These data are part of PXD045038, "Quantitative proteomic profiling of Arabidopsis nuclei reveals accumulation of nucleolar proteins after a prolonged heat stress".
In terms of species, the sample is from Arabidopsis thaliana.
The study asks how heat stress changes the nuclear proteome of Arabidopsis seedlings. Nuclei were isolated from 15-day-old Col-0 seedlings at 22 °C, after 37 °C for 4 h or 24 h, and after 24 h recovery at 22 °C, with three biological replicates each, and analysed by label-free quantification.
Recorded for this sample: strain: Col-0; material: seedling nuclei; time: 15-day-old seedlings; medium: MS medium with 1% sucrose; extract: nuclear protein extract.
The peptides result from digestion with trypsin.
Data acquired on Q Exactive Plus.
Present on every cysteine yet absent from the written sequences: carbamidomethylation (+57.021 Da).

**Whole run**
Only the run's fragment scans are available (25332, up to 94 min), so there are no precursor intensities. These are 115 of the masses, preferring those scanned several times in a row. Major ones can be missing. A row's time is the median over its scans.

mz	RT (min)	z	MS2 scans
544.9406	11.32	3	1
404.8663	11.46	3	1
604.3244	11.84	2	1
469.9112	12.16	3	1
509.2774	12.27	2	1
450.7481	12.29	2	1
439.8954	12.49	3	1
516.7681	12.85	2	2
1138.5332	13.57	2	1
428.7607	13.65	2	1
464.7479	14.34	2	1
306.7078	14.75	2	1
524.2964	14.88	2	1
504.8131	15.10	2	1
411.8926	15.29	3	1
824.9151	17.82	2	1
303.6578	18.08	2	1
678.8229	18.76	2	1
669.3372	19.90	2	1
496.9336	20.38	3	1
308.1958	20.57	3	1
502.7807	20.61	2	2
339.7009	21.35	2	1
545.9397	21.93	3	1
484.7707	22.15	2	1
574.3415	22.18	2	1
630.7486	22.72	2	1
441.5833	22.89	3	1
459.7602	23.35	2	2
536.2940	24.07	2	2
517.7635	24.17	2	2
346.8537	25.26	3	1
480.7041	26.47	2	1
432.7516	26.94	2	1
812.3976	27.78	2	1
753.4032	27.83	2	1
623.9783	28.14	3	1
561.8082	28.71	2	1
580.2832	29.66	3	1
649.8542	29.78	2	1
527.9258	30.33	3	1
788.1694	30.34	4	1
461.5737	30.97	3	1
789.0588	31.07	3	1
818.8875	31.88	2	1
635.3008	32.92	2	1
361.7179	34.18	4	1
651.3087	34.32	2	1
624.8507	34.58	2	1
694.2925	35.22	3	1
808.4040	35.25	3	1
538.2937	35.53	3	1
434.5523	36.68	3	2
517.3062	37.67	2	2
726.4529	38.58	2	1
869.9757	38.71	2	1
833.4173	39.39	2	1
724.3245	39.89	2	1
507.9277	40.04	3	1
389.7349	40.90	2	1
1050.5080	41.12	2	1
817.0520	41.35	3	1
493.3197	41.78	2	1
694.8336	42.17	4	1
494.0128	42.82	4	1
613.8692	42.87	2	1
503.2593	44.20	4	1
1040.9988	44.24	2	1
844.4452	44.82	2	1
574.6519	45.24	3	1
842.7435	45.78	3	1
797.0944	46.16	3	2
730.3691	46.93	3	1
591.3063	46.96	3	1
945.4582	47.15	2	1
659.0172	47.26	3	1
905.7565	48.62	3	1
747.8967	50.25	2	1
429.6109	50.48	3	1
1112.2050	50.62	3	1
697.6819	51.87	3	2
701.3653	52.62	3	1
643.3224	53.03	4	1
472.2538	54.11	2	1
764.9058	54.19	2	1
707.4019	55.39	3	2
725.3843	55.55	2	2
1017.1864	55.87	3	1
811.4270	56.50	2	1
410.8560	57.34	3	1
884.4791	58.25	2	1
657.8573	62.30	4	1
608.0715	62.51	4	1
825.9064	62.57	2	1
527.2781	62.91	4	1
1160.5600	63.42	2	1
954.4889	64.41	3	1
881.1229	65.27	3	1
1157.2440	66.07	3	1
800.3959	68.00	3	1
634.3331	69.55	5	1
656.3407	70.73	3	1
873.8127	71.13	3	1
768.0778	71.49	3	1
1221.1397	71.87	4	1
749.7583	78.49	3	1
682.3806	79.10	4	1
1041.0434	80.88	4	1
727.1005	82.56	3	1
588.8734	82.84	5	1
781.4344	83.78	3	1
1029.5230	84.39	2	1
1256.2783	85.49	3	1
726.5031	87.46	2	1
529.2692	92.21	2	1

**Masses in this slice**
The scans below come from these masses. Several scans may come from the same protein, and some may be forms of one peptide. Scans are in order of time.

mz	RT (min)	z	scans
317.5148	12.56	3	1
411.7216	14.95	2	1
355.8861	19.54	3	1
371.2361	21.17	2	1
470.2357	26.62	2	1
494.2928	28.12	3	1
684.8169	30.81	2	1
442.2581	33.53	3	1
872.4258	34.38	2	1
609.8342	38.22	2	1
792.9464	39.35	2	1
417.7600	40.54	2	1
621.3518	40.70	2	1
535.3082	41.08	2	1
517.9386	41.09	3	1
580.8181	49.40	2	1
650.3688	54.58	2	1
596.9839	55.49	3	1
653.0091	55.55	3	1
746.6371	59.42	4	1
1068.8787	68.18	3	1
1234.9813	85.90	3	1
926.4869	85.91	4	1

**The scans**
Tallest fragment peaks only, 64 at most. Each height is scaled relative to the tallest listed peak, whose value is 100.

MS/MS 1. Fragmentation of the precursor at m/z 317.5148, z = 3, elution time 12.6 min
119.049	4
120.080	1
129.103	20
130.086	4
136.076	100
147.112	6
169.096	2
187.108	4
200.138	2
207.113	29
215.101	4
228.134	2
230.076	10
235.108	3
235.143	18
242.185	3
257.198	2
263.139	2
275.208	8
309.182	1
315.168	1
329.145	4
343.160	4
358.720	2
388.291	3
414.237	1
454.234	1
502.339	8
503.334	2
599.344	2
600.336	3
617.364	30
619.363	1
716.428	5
Putative peptide: AYVDNLKK
Conf.: 99%
Protein: Superoxide dismutase [Fe] 1, chloroplastic (FSD1, P21276)
Fragment annotation: 129.103 [y1-H2O], 130.086 [y1-NH3], 136.076 [immonium Y], 147.112 [y1], 187.108 [internal VD-CO], 200.138 [internal NL-CO], 207.113 [a2], 215.101 [internal VD], 228.134 [internal NL], 230.076 [internal DN], 235.108 [b2], 235.143 [internal YV-CO], 242.185 [internal LK], 257.198 [y2-H2O], 263.139 [internal YV], 275.208 [y2], 309.182 [y5++], 329.145 [internal VDN], 343.160 [internal DNL], 358.720 [y6++], 388.291 [y3], 502.339 [y4], 599.344 [y5-H2O], 600.336 [y5-NH3], 617.364 [y5], 716.428 [y6]

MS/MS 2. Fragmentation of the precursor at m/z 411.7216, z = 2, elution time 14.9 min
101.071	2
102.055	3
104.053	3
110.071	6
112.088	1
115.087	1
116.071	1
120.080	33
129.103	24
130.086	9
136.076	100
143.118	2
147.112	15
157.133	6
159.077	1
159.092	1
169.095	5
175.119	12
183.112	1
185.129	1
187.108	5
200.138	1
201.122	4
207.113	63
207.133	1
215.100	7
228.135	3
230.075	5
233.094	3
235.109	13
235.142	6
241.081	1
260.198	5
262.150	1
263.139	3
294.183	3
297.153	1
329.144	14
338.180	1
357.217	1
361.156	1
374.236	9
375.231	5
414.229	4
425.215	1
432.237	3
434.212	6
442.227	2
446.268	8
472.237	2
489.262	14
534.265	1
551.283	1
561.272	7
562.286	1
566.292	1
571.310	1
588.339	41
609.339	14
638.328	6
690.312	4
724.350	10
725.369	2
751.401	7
Against scan 1, the neutral mass is about 128.09 Da lighter. Recurring here: scan 1's b2 and y1. Moved by the same mass: scan 1's y3 to 260.198 (y2 here), y4 to 374.236 (y3 here), y5 to 489.262 (y4 here), y6 to 588.339 (y5 here).
Putative peptide: AYVDNLK
Conf.: 99%
Protein: Superoxide dismutase [Fe] 1, chloroplastic (FSD1, P21276)
Fragment annotation: 129.103 [y1-H2O], 130.086 [y1-NH3], 136.076 [immonium Y], 147.112 [y1], 200.138 [internal NL-CO], 207.113 [a2], 228.135 [internal NL], 235.109 [b2], 260.198 [y2], 263.139 [internal YV], 329.144 [internal VDN], 357.217 [y3-NH3], 374.236 [y3], 472.237 [y4-NH3], 489.262 [y4], 571.310 [y5-NH3], 588.339 [y5], 751.401 [y6]

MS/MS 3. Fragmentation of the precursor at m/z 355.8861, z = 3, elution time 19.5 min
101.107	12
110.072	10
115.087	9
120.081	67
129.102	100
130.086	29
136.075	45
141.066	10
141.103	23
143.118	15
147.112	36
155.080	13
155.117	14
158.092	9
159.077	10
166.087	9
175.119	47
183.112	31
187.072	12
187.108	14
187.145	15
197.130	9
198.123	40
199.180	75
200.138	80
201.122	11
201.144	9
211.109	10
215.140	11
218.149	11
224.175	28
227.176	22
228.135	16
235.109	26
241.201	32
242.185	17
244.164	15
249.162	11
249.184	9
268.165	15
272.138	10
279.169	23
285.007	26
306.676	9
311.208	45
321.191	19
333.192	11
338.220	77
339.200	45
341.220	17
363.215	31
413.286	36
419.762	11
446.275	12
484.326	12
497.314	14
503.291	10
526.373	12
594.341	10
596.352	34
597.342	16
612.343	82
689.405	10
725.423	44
Putative peptide: NLIIDRPPK
Conf.: 99%
Protein: Protein WHAT'S THIS FACTOR 1 homolog, chloroplastic (At4g01037, A0MFS5)
Fragment annotation: 101.107 [immonium K], 129.102 [y1-H2O], 130.086 [y1-NH3], 147.112 [y1], 200.138 [a2], 201.144 [a2 iso1], 211.109 [b2-NH3], 228.135 [b2], 244.164 [y2], 249.162 [y4++], 306.676 [y5++], 341.220 [b3], 363.215 [b6++], 419.762 [y7++], 497.314 [y4], 594.341 [y5-H2O], 612.343 [y5], 725.423 [b6]

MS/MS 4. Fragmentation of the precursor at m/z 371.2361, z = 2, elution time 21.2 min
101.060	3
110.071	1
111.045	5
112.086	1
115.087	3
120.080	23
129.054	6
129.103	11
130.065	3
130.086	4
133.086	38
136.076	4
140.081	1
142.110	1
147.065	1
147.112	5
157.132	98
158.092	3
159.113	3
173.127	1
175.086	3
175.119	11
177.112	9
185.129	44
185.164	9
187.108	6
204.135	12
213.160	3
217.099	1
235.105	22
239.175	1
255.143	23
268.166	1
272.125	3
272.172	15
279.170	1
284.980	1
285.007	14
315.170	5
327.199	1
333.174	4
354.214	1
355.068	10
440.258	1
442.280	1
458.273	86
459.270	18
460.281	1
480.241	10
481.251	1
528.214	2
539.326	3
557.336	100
Putative peptide: ALVSVPR
Conf.: 90%
Protein: Protein WHAT'S THIS FACTOR 1 homolog, chloroplastic (At4g01037, A0MFS5)
Fragment annotation: 112.086 [immonium R-NH3], 157.132 [a2], 158.092 [y1-NH3], 159.113 [internal VS-CO], 175.119 [y1], 185.129 [b2], 185.164 [internal LV-CO], 187.108 [internal VS], 213.160 [internal LV], 255.143 [y2-NH3], 272.172 [y2], 327.199 [y6-NH3++], 354.214 [y3-NH3], 440.258 [y4-H2O], 458.273 [y4], 539.326 [y5-H2O], 557.336 [y5]

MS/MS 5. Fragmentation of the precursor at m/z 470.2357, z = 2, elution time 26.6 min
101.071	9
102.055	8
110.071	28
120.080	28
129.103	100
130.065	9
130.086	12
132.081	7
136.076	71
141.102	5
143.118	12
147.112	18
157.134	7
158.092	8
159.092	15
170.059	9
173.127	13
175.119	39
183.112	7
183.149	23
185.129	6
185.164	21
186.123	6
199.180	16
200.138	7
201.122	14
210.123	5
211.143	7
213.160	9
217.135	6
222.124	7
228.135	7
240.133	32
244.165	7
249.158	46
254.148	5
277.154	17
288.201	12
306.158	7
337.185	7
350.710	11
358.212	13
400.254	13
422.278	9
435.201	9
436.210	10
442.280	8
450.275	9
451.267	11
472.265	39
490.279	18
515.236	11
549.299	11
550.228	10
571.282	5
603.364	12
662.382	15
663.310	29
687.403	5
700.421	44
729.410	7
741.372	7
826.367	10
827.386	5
Putative peptide: LYLDEMR
Conf.: 99%
Protein: Protein WHAT'S THIS FACTOR 1 homolog, chloroplastic (At4g01037, A0MFS5)
Fragment annotation: 102.055 [immonium E], 136.076 [immonium Y], 158.092 [y1-NH3], 175.119 [y1], 249.158 [a2], 277.154 [b2], 306.158 [y2], 435.201 [y3], 550.228 [y4], 663.310 [y5], 826.367 [y6]

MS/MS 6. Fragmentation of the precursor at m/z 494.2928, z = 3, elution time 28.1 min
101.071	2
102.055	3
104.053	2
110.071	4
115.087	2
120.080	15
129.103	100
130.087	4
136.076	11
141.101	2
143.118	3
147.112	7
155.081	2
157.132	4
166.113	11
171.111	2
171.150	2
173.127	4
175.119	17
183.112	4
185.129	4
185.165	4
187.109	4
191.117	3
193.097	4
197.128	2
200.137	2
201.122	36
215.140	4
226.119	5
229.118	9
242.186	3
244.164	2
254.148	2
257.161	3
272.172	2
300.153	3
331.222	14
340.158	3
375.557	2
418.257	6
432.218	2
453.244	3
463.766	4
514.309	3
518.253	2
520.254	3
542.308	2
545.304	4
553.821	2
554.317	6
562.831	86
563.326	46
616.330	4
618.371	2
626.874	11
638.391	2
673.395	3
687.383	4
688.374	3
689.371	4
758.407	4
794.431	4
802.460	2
Putative peptide: DLKPQNLLIDRR
Conf.: 90%
Protein: Cyclin-dependent kinase A-1 (CDKA-1, P24100)
Fragment annotation: 101.071 [immonium Q], 166.113 [y2++], 175.119 [y1], 201.122 [a2], 229.118 [b2], 331.222 [y2], 375.557 [y9+++], 418.257 [y10+++], 453.244 [internal PQNL], 514.309 [y8++], 542.308 [y4-NH3], 553.821 [y9-H2O++], 554.317 [y9-NH3++], 562.831 [y9++], 618.371 [y10-NH3++], 626.874 [y10++]

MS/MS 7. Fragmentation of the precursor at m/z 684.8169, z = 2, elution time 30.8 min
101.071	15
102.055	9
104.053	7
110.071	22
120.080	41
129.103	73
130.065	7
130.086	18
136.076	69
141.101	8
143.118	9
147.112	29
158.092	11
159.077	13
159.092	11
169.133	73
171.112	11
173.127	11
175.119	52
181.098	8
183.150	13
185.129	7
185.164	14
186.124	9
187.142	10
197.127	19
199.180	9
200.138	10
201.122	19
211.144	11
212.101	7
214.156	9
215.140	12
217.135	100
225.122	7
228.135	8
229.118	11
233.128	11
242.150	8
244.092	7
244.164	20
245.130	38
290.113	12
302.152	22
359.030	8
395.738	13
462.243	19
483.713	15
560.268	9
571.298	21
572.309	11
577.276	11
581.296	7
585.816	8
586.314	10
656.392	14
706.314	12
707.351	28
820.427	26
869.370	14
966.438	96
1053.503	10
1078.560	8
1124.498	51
Putative peptide: IMGTPYEDTWR
Conf.: 99%
Protein: Cyclin-dependent kinase A-1 (CDKA-1, P24100)
Fragment annotation: 102.055 [immonium E], 104.053 [immonium M], 136.076 [immonium Y], 158.092 [y1-NH3], 159.077 [internal GT], 159.092 [immonium W], 175.119 [y1], 217.135 [a2], 245.130 [b2], 290.113 [internal MGT], 302.152 [b3], 462.243 [y3], 483.713 [y7++], 577.276 [y4], 706.314 [y5], 869.370 [y6], 966.438 [y7], 1124.498 [y9]

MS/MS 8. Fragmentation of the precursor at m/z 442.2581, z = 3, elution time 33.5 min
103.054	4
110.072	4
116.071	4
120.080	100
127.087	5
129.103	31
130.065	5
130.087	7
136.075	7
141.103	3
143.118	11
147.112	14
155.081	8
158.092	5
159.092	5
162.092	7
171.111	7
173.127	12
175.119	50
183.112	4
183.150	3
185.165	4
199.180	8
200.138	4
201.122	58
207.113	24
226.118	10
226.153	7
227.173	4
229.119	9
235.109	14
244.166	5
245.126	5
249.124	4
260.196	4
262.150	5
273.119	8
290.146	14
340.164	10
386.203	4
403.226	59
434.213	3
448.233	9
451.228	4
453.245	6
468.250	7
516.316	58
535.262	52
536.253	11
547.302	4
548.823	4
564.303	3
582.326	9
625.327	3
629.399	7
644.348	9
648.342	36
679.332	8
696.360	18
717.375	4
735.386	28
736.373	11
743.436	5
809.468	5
Relative to scan 6, the neutral mass is about 156.10 Da lighter. Recurring here: scan 6's b2 and y1. Moved by the same mass, divided by the ion's charge: scan 6's y10++ to 548.823 (y9++ here).
Putative peptide: DLKPQNLLIDR
Conf.: 99%
Protein: Cyclin-dependent kinase A-1 (CDKA-1, P24100)
Fragment annotation: 158.092 [y1-NH3], 175.119 [y1], 201.122 [a2], 229.119 [b2], 273.119 [y2-NH3], 290.146 [y2], 340.164 [internal PQN], 386.203 [y3-NH3], 403.226 [y3], 453.245 [internal PQNL], 516.316 [y4], 548.823 [y9++], 582.326 [b5], 629.399 [y5], 743.436 [y6]

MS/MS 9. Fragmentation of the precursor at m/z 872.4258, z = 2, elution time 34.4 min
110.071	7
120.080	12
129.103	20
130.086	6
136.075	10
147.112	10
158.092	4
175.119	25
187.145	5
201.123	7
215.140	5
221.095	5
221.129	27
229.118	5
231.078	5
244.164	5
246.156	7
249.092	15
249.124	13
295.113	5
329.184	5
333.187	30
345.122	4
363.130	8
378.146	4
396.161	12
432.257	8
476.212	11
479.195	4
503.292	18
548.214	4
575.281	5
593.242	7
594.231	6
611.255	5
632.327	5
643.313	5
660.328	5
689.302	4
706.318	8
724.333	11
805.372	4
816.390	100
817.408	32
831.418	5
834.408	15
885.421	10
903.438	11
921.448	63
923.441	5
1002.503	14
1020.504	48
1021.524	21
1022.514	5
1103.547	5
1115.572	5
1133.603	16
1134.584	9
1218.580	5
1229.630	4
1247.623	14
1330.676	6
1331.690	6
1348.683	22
Putative peptide: TFM(ox)TNLVSW(ox)EAVSAR
Conf.: 90%
Protein: Superoxide dismutase [Fe] 1, chloroplastic (FSD1, P21276)
Fragment annotation: 120.080 [immonium F], 158.092 [y1-NH3], 175.119 [y1], 221.095 [internal M(ox)T-CO], 221.129 [a2], 231.078 [internal M(ox)T-H2O], 246.156 [y2], 249.092 [internal M(ox)T], 249.124 [b2], 295.113 [internal FM(ox)], 329.184 [internal TNL], 333.187 [y3], 345.122 [internal M(ox)TN-H2O], 363.130 [internal M(ox)TN], 378.146 [b3-H2O], 396.161 [b3], 432.257 [y4], 479.195 [b4-H2O], 503.292 [y5], 593.242 [b5-H2O], 594.231 [b5-NH3], 611.255 [b5], 632.327 [y6], 706.318 [b6-H2O], 724.333 [b6], 816.390 [y7-H2O], 834.408 [y7], 903.438 [y8-H2O], 921.448 [y8], 1002.503 [y9-H2O], 1020.504 [y9], 1115.572 [y10-H2O], 1133.603 [y10], 1229.630 [y11-H2O], 1247.623 [y11], 1330.676 [y12-H2O], 1331.690 [y12-H2O iso1], 1348.683 [y12]

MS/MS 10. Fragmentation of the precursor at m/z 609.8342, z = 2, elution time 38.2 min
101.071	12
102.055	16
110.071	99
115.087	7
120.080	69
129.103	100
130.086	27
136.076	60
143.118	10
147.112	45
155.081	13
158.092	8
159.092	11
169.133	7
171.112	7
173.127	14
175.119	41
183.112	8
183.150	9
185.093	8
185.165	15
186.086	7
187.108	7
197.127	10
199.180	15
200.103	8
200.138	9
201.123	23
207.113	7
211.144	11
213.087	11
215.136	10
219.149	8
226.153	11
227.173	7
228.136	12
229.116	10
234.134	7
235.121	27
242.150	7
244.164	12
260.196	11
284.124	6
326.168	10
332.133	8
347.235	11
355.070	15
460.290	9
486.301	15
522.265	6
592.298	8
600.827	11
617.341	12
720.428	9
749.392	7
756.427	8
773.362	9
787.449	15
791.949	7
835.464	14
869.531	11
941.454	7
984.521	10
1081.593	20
Putative peptide: HPDLFYVSLK
Conf.: 99%
Protein: Protein WHAT'S THIS FACTOR 1 homolog, chloroplastic (At4g01037, A0MFS5)
Fragment annotation: 110.071 [immonium H], 120.080 [immonium F], 129.103 [y1-H2O], 130.086 [y1-NH3], 136.076 [immonium Y], 147.112 [y1], 173.127 [internal SL-CO], 183.112 [internal SL-H2O], 185.093 [internal PD-CO], 187.108 [internal VS], 201.123 [internal SL], 213.087 [internal PD], 229.116 [internal DL], 235.121 [b2], 260.196 [y2], 326.168 [internal PDL], 332.133 [b3-H2O], 347.235 [y3], 600.827 [prec-H2O++], 756.427 [y6], 773.362 [b6], 941.454 [b8-H2O], 1081.593 [y9]

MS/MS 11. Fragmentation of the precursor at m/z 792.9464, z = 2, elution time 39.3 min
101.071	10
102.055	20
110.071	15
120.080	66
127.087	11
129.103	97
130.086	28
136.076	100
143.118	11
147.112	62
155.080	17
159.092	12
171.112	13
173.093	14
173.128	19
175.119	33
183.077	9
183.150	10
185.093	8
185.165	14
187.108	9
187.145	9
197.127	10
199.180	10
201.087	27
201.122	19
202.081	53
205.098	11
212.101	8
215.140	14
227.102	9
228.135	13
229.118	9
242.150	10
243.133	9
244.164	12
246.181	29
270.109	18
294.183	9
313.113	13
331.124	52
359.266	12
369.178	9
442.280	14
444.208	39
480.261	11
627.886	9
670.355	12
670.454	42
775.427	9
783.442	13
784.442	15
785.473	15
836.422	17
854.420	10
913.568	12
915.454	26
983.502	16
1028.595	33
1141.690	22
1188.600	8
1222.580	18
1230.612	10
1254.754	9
Putative peptide: NSELIDKDPLTLVK
Conf.: 99%
Protein: Protein WHAT'S THIS FACTOR 1 homolog, chloroplastic (At4g01037, A0MFS5)
Fragment annotation: 102.055 [immonium E], 129.103 [y1-H2O], 130.086 [y1-NH3], 147.112 [y1], 202.081 [b2], 246.181 [y2], 313.113 [b3-H2O], 331.124 [b3], 359.266 [y3], 444.208 [b4], 627.886 [y11++], 670.355 [b12++], 670.454 [y6], 784.442 [prec-NH3++], 785.473 [y7], 913.568 [y8], 915.454 [b8], 1028.595 [y9], 1141.690 [y10], 1254.754 [y11]

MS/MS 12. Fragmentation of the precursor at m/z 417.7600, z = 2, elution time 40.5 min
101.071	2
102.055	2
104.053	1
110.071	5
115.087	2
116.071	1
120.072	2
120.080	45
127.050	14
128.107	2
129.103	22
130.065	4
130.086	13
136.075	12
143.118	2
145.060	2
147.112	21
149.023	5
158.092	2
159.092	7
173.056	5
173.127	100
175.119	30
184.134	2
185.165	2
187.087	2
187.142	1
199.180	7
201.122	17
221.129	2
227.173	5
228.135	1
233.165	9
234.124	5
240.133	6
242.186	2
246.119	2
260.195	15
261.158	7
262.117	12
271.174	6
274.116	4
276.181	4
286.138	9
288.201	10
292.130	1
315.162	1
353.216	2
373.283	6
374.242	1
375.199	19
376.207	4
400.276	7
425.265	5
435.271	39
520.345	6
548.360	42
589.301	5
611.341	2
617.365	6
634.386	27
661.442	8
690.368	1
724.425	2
Putative peptide: SLNFLLK
Conf.: 99%
Protein: Berberine bridge enzyme-like 21 (At4g20840, Q9SVG3)
Fragment annotation: 120.080 [immonium F], 129.103 [y1-H2O], 130.086 [y1-NH3], 147.112 [y1], 173.127 [a2], 199.180 [internal LL-CO], 201.122 [b2], 227.173 [internal LL], 228.135 [internal LN], 233.165 [internal FL-CO], 234.124 [internal NF-CO], 242.186 [y2-H2O], 260.195 [y2], 261.158 [internal FL], 262.117 [internal NF], 315.162 [b3], 373.283 [y3], 374.242 [y6++], 375.199 [internal LNF], 520.345 [y4], 617.365 [y5-NH3], 634.386 [y5]

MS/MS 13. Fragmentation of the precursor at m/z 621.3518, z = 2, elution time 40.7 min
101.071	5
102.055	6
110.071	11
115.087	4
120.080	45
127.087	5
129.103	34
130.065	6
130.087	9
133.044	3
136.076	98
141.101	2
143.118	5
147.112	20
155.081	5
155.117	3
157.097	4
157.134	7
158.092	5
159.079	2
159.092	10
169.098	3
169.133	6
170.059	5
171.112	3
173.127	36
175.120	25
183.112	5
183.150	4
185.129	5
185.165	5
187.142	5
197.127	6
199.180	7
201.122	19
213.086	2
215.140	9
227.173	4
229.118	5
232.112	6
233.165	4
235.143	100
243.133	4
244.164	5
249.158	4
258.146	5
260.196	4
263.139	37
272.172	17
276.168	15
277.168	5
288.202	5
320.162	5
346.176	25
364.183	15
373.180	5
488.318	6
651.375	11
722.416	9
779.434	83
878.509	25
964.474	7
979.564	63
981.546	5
Putative peptide: YVTVGAYSLLR
Conf.: 99%
Protein: Gamma carbonic anhydrase-like 1, mitochondrial (GAMMACAL1, Q9FMV1) (or a close relative)
Fragment annotation: 129.103 [internal VG-CO], 136.076 [immonium Y], 157.097 [internal VG], 158.092 [y1-NH3], 173.127 [internal VT-CO], 175.120 [y1], 183.112 [internal VT-H2O], 199.180 [internal LL-CO], 201.122 [internal VT], 227.173 [internal LL], 235.143 [a2], 258.146 [internal TVG], 263.139 [b2], 288.202 [y2], 346.176 [b3-H2O], 364.183 [b3], 488.318 [y4], 651.375 [y5], 722.416 [y6], 779.434 [y7], 878.509 [y8], 979.564 [y9]

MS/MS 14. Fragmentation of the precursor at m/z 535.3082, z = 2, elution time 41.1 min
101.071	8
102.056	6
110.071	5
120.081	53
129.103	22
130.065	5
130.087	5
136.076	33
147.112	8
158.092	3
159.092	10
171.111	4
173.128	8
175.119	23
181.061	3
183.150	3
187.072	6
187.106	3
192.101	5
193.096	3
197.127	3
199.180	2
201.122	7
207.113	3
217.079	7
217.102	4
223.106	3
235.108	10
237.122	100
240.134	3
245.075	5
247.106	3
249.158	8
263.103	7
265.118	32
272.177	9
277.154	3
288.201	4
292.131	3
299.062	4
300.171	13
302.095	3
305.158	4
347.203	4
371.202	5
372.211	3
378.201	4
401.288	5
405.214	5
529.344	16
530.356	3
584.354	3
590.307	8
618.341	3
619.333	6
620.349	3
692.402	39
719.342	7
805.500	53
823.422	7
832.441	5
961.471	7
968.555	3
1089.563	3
Putative peptide: TYLYQILR
Conf.: 99%
Protein: Cyclin-dependent kinase A-1 (CDKA-1, P24100)
Fragment annotation: 101.071 [immonium Q], 136.076 [immonium Y], 158.092 [y1-NH3], 175.119 [y1], 237.122 [a2], 247.106 [b2-H2O], 249.158 [internal YL-CO], 265.118 [b2], 277.154 [internal YL], 288.201 [y2], 292.131 [internal YQ], 378.201 [b3], 401.288 [y3], 405.214 [internal LYQ], 529.344 [y4], 692.402 [y5], 805.500 [y6], 968.555 [y7]

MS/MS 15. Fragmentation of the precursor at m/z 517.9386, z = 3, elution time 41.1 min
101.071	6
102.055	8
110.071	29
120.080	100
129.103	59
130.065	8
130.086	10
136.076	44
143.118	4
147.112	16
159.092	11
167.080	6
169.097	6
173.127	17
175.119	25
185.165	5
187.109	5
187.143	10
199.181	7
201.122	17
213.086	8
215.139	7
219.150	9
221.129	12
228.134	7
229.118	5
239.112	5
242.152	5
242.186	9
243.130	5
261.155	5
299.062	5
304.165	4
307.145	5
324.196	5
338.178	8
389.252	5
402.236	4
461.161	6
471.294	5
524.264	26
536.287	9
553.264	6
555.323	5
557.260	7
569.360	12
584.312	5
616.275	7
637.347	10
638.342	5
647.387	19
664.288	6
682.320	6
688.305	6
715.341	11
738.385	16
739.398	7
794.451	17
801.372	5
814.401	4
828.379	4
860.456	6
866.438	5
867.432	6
Putative peptide: TFTHEVVTLWYR
Conf.: 99%
Protein: Cyclin-dependent kinase A-1 (CDKA-1, P24100)
Fragment annotation: 102.055 [immonium E], 110.071 [immonium H], 120.080 [immonium F], 136.076 [immonium Y], 159.092 [immonium W], 173.127 [internal VT-CO], 175.119 [y1], 187.143 [internal TL-CO], 201.122 [internal VT], 215.139 [internal TL], 221.129 [a2], 229.118 [internal EV], 239.112 [internal TH], 338.178 [y2], 524.264 [y3], 616.275 [b5], 637.347 [y4], 715.341 [b6], 738.385 [y5], 814.401 [b7]

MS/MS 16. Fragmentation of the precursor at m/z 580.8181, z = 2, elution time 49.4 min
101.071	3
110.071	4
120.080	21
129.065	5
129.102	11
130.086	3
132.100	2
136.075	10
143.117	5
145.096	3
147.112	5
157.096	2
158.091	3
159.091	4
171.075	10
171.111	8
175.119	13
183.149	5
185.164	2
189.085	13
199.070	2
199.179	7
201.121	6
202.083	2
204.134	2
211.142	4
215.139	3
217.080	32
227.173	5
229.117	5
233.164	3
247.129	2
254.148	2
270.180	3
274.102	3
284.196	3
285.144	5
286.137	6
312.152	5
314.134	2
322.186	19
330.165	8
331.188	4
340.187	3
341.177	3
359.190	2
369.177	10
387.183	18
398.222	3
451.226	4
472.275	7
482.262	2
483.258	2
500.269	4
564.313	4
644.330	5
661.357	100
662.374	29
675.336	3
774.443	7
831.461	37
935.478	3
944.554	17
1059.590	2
Putative peptide: TDLGLPLEFR
Conf.: 99%
Protein: Protein WHAT'S THIS FACTOR 1 homolog, chloroplastic (At4g01037, A0MFS5)
Fragment annotation: 120.080 [immonium F], 143.117 [internal LG-CO], 158.091 [y1-NH3], 171.111 [internal LG], 175.119 [y1], 183.149 [internal LP-CO], 189.085 [a2], 199.070 [b2-H2O], 201.121 [internal DL-CO], 211.142 [internal LP], 217.080 [b2], 229.117 [internal DL], 284.196 [internal LGL], 286.137 [internal DLG], 312.152 [b3-H2O], 322.186 [y2], 330.165 [b3], 331.188 [y5++], 340.187 [internal PLE], 359.190 [a4], 369.177 [b4-H2O], 387.183 [b4], 451.226 [y3], 472.275 [a5], 482.262 [b5-H2O], 500.269 [b5], 564.313 [y4], 644.330 [y5-NH3], 661.357 [y5], 774.443 [y6], 831.461 [y7], 944.554 [y8], 1059.590 [y9]

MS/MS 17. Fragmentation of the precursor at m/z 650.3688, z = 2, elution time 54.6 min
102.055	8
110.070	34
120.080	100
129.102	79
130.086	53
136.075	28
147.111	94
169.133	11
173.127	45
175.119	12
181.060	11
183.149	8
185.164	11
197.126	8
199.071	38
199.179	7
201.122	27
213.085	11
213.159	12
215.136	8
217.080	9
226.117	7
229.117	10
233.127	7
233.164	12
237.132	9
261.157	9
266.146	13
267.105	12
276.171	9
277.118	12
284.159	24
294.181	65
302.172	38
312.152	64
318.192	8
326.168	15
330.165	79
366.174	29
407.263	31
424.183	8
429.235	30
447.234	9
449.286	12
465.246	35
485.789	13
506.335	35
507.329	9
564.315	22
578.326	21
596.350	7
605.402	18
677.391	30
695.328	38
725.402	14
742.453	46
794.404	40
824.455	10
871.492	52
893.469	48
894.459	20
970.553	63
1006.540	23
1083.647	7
Putative peptide: (ac)-SSIVEHVVLFK
Conf.: 99%
Protein: Stress-response A/B barrel domain-containing protein DABB1 (DABB1, Q9SYD8)
Fragment annotation: 102.055 [a1], 110.070 [immonium H], 120.080 [immonium F], 129.102 [y1-H2O], 130.086 [y1-NH3], 147.111 [y1], 173.127 [internal SI-CO], 185.164 [internal IV-CO], 199.071 [b2-H2O], 201.122 [internal SI], 213.159 [internal IV], 217.080 [b2], 229.117 [internal VE], 233.164 [internal LF-CO], 237.132 [internal HV], 261.157 [internal LF], 267.105 [internal EH], 276.171 [y2-H2O], 294.181 [y2], 302.172 [a3], 312.152 [b3-H2O], 330.165 [b3], 366.174 [internal VEH], 407.263 [y3], 429.235 [b4], 447.234 [b8++], 449.286 [internal HVVL], 465.246 [internal VEHV], 485.789 [y8++], 506.335 [y4], 605.402 [y5], 695.328 [b6], 742.453 [y6], 794.404 [b7], 871.492 [y7], 893.469 [b8], 970.553 [y8], 1006.540 [b9], 1083.647 [y9]

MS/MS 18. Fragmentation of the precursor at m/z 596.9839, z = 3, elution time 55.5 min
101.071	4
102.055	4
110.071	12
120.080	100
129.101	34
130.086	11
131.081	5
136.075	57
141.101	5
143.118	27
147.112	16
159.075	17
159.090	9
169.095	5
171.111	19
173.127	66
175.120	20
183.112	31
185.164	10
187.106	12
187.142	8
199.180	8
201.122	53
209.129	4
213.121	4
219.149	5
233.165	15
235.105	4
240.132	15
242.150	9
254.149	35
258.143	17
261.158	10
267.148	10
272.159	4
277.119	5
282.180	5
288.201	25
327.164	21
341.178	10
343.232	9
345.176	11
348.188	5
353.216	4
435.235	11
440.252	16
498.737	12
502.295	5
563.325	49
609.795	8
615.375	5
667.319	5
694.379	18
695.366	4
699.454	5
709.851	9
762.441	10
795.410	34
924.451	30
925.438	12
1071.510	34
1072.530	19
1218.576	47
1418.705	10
Putative peptide: no peptide assigned

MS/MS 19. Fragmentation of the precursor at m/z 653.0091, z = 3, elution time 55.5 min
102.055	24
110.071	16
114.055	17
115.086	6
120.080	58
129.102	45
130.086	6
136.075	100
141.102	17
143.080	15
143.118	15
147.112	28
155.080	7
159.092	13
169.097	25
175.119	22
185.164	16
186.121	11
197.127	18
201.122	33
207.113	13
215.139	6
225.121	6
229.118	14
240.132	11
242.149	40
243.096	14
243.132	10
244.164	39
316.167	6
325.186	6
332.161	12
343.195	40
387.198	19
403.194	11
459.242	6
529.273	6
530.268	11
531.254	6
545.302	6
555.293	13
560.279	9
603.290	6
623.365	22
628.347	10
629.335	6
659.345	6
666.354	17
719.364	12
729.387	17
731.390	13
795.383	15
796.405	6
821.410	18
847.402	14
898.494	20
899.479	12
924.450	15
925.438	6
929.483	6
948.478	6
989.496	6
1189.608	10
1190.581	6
Putative peptide: KYPGVFEIVEEGAYSLR
Conf.: 90%
Protein: Protein WHAT'S THIS FACTOR 1 homolog, chloroplastic (At4g01037, A0MFS5)
Fragment annotation: 102.055 [immonium E], 120.080 [immonium F], 136.075 [immonium Y], 175.119 [y1], 459.242 [b8-NH3++], 545.302 [b5], 560.279 [y10-NH3++], 666.354 [y6], 821.410 [b7], 924.450 [y8]

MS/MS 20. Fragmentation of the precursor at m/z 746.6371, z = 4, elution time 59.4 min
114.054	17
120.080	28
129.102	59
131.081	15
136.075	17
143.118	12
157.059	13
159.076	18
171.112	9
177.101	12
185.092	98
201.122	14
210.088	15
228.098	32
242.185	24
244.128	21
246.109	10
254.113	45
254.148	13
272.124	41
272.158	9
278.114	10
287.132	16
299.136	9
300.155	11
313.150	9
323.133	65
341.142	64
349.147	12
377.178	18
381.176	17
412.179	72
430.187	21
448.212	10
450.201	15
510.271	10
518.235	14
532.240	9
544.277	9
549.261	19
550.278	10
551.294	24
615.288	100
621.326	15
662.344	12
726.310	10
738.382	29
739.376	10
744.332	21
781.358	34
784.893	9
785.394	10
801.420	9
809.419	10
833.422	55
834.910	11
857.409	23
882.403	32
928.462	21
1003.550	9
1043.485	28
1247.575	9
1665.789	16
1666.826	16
Putative peptide: (ac)-AASSAVTANYVLKPPPFALDALEPHM(ox)SK
Conf.: 99%
Protein: Superoxide dismutase [Fe] 1, chloroplastic (FSD1, P21276)
Fragment annotation: 114.054 [b1], 120.080 [immonium F], 129.102 [y1-H2O], 131.081 [internal AS-CO], 136.075 [immonium Y], 143.118 [internal AV-CO], 159.076 [internal AS], 171.112 [internal AV], 185.092 [b2], 201.122 [internal VT], 228.098 [internal ASS-H2O], 242.185 [internal LK], 244.128 [a3], 246.109 [internal ASS], 254.113 [b3-H2O], 254.148 [internal AVT-H2O], 272.124 [b3], 272.158 [internal AVT], 278.114 [internal NY], 287.132 [internal TAN], 300.155 [internal ALD], 341.142 [b4-H2O], 381.176 [y3], 412.179 [b5-H2O], 430.187 [b5], 450.201 [internal TANY], 510.271 [internal PPPFA], 518.235 [y4], 544.277 [internal PFALD], 551.294 [y5-CH4SO], 615.288 [y5], 726.310 [y6-H2O], 744.332 [y6], 784.893 [y14++], 785.394 [y14++ iso1], 801.420 [y15-CH4SO++], 833.422 [y15++], 857.409 [y7], 928.462 [y8], 1003.550 [y18++], 1043.485 [y9]

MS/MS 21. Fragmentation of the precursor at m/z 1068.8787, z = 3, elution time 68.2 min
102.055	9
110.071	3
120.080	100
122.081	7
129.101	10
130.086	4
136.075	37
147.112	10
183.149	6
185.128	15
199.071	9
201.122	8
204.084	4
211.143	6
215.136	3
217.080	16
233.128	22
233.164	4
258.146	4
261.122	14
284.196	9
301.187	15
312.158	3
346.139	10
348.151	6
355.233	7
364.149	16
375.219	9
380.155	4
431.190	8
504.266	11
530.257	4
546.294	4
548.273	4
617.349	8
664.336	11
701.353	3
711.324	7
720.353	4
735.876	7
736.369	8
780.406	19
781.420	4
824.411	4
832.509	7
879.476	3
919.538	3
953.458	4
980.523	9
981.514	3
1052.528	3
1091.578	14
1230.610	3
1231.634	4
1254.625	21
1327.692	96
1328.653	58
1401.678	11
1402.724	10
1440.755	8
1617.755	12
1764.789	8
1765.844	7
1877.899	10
Putative peptide: LAVAINHLSGDYFSEFLPYSTVYLEVEK
Conf.: 99%
Protein: Gamma carbonic anhydrase-like 1, mitochondrial (GAMMACAL1, Q9FMV1)
Fragment annotation: 102.055 [immonium E], 110.071 [immonium H], 120.080 [immonium F], 129.101 [y1-H2O], 130.086 [y1-NH3], 136.075 [immonium Y], 147.112 [y1], 183.149 [internal LP-CO], 185.128 [b2], 199.071 [internal SE-H2O], 201.122 [internal LS], 211.143 [internal LP], 217.080 [internal SE], 233.128 [internal PY-CO], 258.146 [y2-H2O], 261.122 [internal PY], 284.196 [b3], 346.139 [internal FSE-H2O], 348.151 [internal PYS], 355.233 [b4], 364.149 [internal FSE], 375.219 [y3], 504.266 [y4], 546.294 [b11++], 617.349 [y5], 664.336 [y11++], 701.353 [b13++], 735.876 [b14-H2O++], 736.369 [b14-NH3++], 780.406 [y6], 832.509 [b8], 879.476 [y7], 919.538 [b9], 980.523 [y8], 1091.578 [b11], 1230.610 [y10], 1254.625 [b12], 1327.692 [y11], 1440.755 [y12], 1617.755 [b15], 1877.899 [b17]

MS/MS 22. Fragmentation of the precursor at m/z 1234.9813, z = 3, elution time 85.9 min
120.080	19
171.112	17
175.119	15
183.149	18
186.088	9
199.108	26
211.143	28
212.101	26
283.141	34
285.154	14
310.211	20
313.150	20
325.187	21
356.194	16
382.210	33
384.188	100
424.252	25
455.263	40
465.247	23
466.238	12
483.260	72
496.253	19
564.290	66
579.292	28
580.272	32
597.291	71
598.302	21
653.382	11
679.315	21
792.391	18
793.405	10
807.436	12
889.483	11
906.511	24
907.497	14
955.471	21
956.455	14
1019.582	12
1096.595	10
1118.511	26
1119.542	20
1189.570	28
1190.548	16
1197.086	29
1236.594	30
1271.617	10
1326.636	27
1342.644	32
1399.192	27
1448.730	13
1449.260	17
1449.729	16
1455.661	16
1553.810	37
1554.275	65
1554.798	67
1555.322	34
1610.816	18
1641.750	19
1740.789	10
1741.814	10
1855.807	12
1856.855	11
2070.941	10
Putative peptide: TPNAVNPLVLGSFPLLTIDVWEHAYYLDFQNR
Conf.: 90%
Protein: Superoxide dismutase [Fe] 1, chloroplastic (FSD1, P21276)
Fragment annotation: 120.080 [immonium F], 171.112 [a2], 175.119 [y1], 183.149 [internal PL-CO], 186.088 [internal NA], 199.108 [b2], 211.143 [internal PL], 212.101 [internal PN], 283.141 [internal PNA], 285.154 [a3], 310.211 [internal PLV], 313.150 [b3], 325.187 [internal NPL], 356.194 [a4], 382.210 [internal PNAV], 384.188 [b4], 424.252 [internal VNPL], 455.263 [a5], 465.247 [b5-H2O], 466.238 [b5-NH3], 483.260 [b5], 496.253 [internal PNAVN], 564.290 [y4], 579.292 [b6-H2O], 580.272 [b6-NH3], 597.291 [b6], 653.382 [internal PLLTID], 679.315 [y5], 792.391 [y6], 807.436 [b8], 889.483 [b9-NH3], 906.511 [b9], 955.471 [y7], 1019.582 [b10], 1118.511 [y8], 1189.570 [y9], 1197.086 [y19++], 1326.636 [y10], 1342.644 [y22++], 1399.192 [y23++], 1448.730 [y24++], 1455.661 [y11], 1553.810 [y26++], 1610.816 [y27++], 1641.750 [y12], 1740.789 [y13], 1855.807 [y14]

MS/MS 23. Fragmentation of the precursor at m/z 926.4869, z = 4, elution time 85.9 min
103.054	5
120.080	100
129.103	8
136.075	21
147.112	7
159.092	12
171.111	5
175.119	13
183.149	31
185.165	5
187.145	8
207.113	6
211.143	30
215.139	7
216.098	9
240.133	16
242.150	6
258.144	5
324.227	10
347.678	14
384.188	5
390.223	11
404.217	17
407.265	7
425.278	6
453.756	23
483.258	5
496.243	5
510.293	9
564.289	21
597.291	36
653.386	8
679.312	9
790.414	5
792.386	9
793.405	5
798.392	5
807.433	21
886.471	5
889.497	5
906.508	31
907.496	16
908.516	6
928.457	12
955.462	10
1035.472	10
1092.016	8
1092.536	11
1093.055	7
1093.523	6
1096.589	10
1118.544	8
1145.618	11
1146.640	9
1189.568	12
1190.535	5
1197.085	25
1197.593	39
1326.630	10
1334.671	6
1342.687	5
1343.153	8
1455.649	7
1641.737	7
The same neutral mass as scan 22, in a different charge state and at about the same time. Recurring here: that scan's y5, y6, y7, y9, y10, y11, y12 and y19++.
Putative peptide: TPNAVNPLVLGSFPLLTIDVWEHAYYLDFQNR
Conf.: 95%
Protein: Superoxide dismutase [Fe] 1, chloroplastic (FSD1, P21276)
Fragment annotation: 120.080 [immonium F], 136.075 [immonium Y], 159.092 [immonium W], 171.111 [a2], 175.119 [y1], 183.149 [internal PL-CO], 187.145 [internal LT-CO], 211.143 [internal PL], 215.139 [internal LT], 240.133 [internal LGS-H2O], 258.144 [internal LGS], 324.227 [internal PLL], 384.188 [b4], 425.278 [internal PLLT], 483.258 [b5], 564.289 [y4], 597.291 [b6], 653.386 [internal PLLTID], 679.312 [y5], 790.414 [b8-NH3], 792.386 [y6], 798.392 [y19+++], 807.433 [b8], 906.508 [b9], 955.462 [y7], 1035.472 [y16++], 1092.016 [y17++], 1118.544 [y8], 1145.618 [b12-H2O], 1189.568 [y9], 1197.085 [y19++], 1197.593 [y19++ iso1], 1326.630 [y10], 1342.687 [y22++], 1455.649 [y11], 1641.737 [y12]

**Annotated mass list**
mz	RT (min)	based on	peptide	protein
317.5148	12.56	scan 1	AYVDNLKK	FSD1
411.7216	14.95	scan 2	AYVDNLK	FSD1
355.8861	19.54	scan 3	NLIIDRPPK	At4g01037
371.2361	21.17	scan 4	ALVSVPR	At4g01037
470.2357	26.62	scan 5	LYLDEMR	At4g01037
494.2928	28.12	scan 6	DLKPQNLLIDRR	CDKA-1
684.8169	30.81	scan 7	IMGTPYEDTWR	CDKA-1
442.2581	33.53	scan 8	DLKPQNLLIDR	CDKA-1
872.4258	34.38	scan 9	TFM(ox)TNLVSW(ox)EAVSAR	FSD1
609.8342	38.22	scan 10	HPDLFYVSLK	At4g01037
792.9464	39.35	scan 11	NSELIDKDPLTLVK	At4g01037
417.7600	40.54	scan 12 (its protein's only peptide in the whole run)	SLNFLLK	At4g20840 (rests on one peptide)
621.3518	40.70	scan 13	YVTVGAYSLLR	GAMMACAL1 (or a close relative)
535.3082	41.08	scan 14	TYLYQILR	CDKA-1
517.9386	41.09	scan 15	TFTHEVVTLWYR	CDKA-1
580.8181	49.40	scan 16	TDLGLPLEFR	At4g01037
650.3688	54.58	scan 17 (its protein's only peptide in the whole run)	(ac)-SSIVEHVVLFK	DABB1 (rests on one peptide)
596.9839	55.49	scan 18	unknown	-
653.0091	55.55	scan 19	KYPGVFEIVEEGAYSLR	At4g01037
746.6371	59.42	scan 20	(ac)-AASSAVTANYVLKPPPFALDALEPHM(ox)SK	FSD1
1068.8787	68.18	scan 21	LAVAINHLSGDYFSEFLPYSTVYLEVEK	GAMMACAL1
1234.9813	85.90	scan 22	TPNAVNPLVLGSFPLLTIDVWEHAYYLDFQNR	FSD1
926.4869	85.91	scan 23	TPNAVNPLVLGSFPLLTIDVWEHAYYLDFQNR	FSD1

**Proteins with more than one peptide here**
- Scans 1, 2, 9, 20, 22 and 23: 5 peptides of Superoxide dismutase [Fe] 1, chloroplastic (FSD1, P21276). These scans cover residues 2-29, 42-49, 151-182 and 189-203 of its 212 residues.
- Scans 3, 4, 5, 10, 11, 16 and 19: 7 peptides of Protein WHAT'S THIS FACTOR 1 homolog, chloroplastic (At4g01037, A0MFS5). These scans cover residues 138-154, 164-170, 205-214, 266-274, 364-373, 387-400 and 405-411 of its 528 residues.
- Scans 6, 7, 8, 14 and 15: 5 peptides of Cyclin-dependent kinase A-1 (CDKA-1, P24100). These scans cover residues 106-113, 127-138, 159-170 and 219-229 of its 294 residues.
- Scans 13 and 21: 2 peptides of Gamma carbonic anhydrase-like 1, mitochondrial (GAMMACAL1, Q9FMV1). These scans cover residues 138-148 and 216-243 of its 252 residues. 1 of the peptides could also come from a close relative.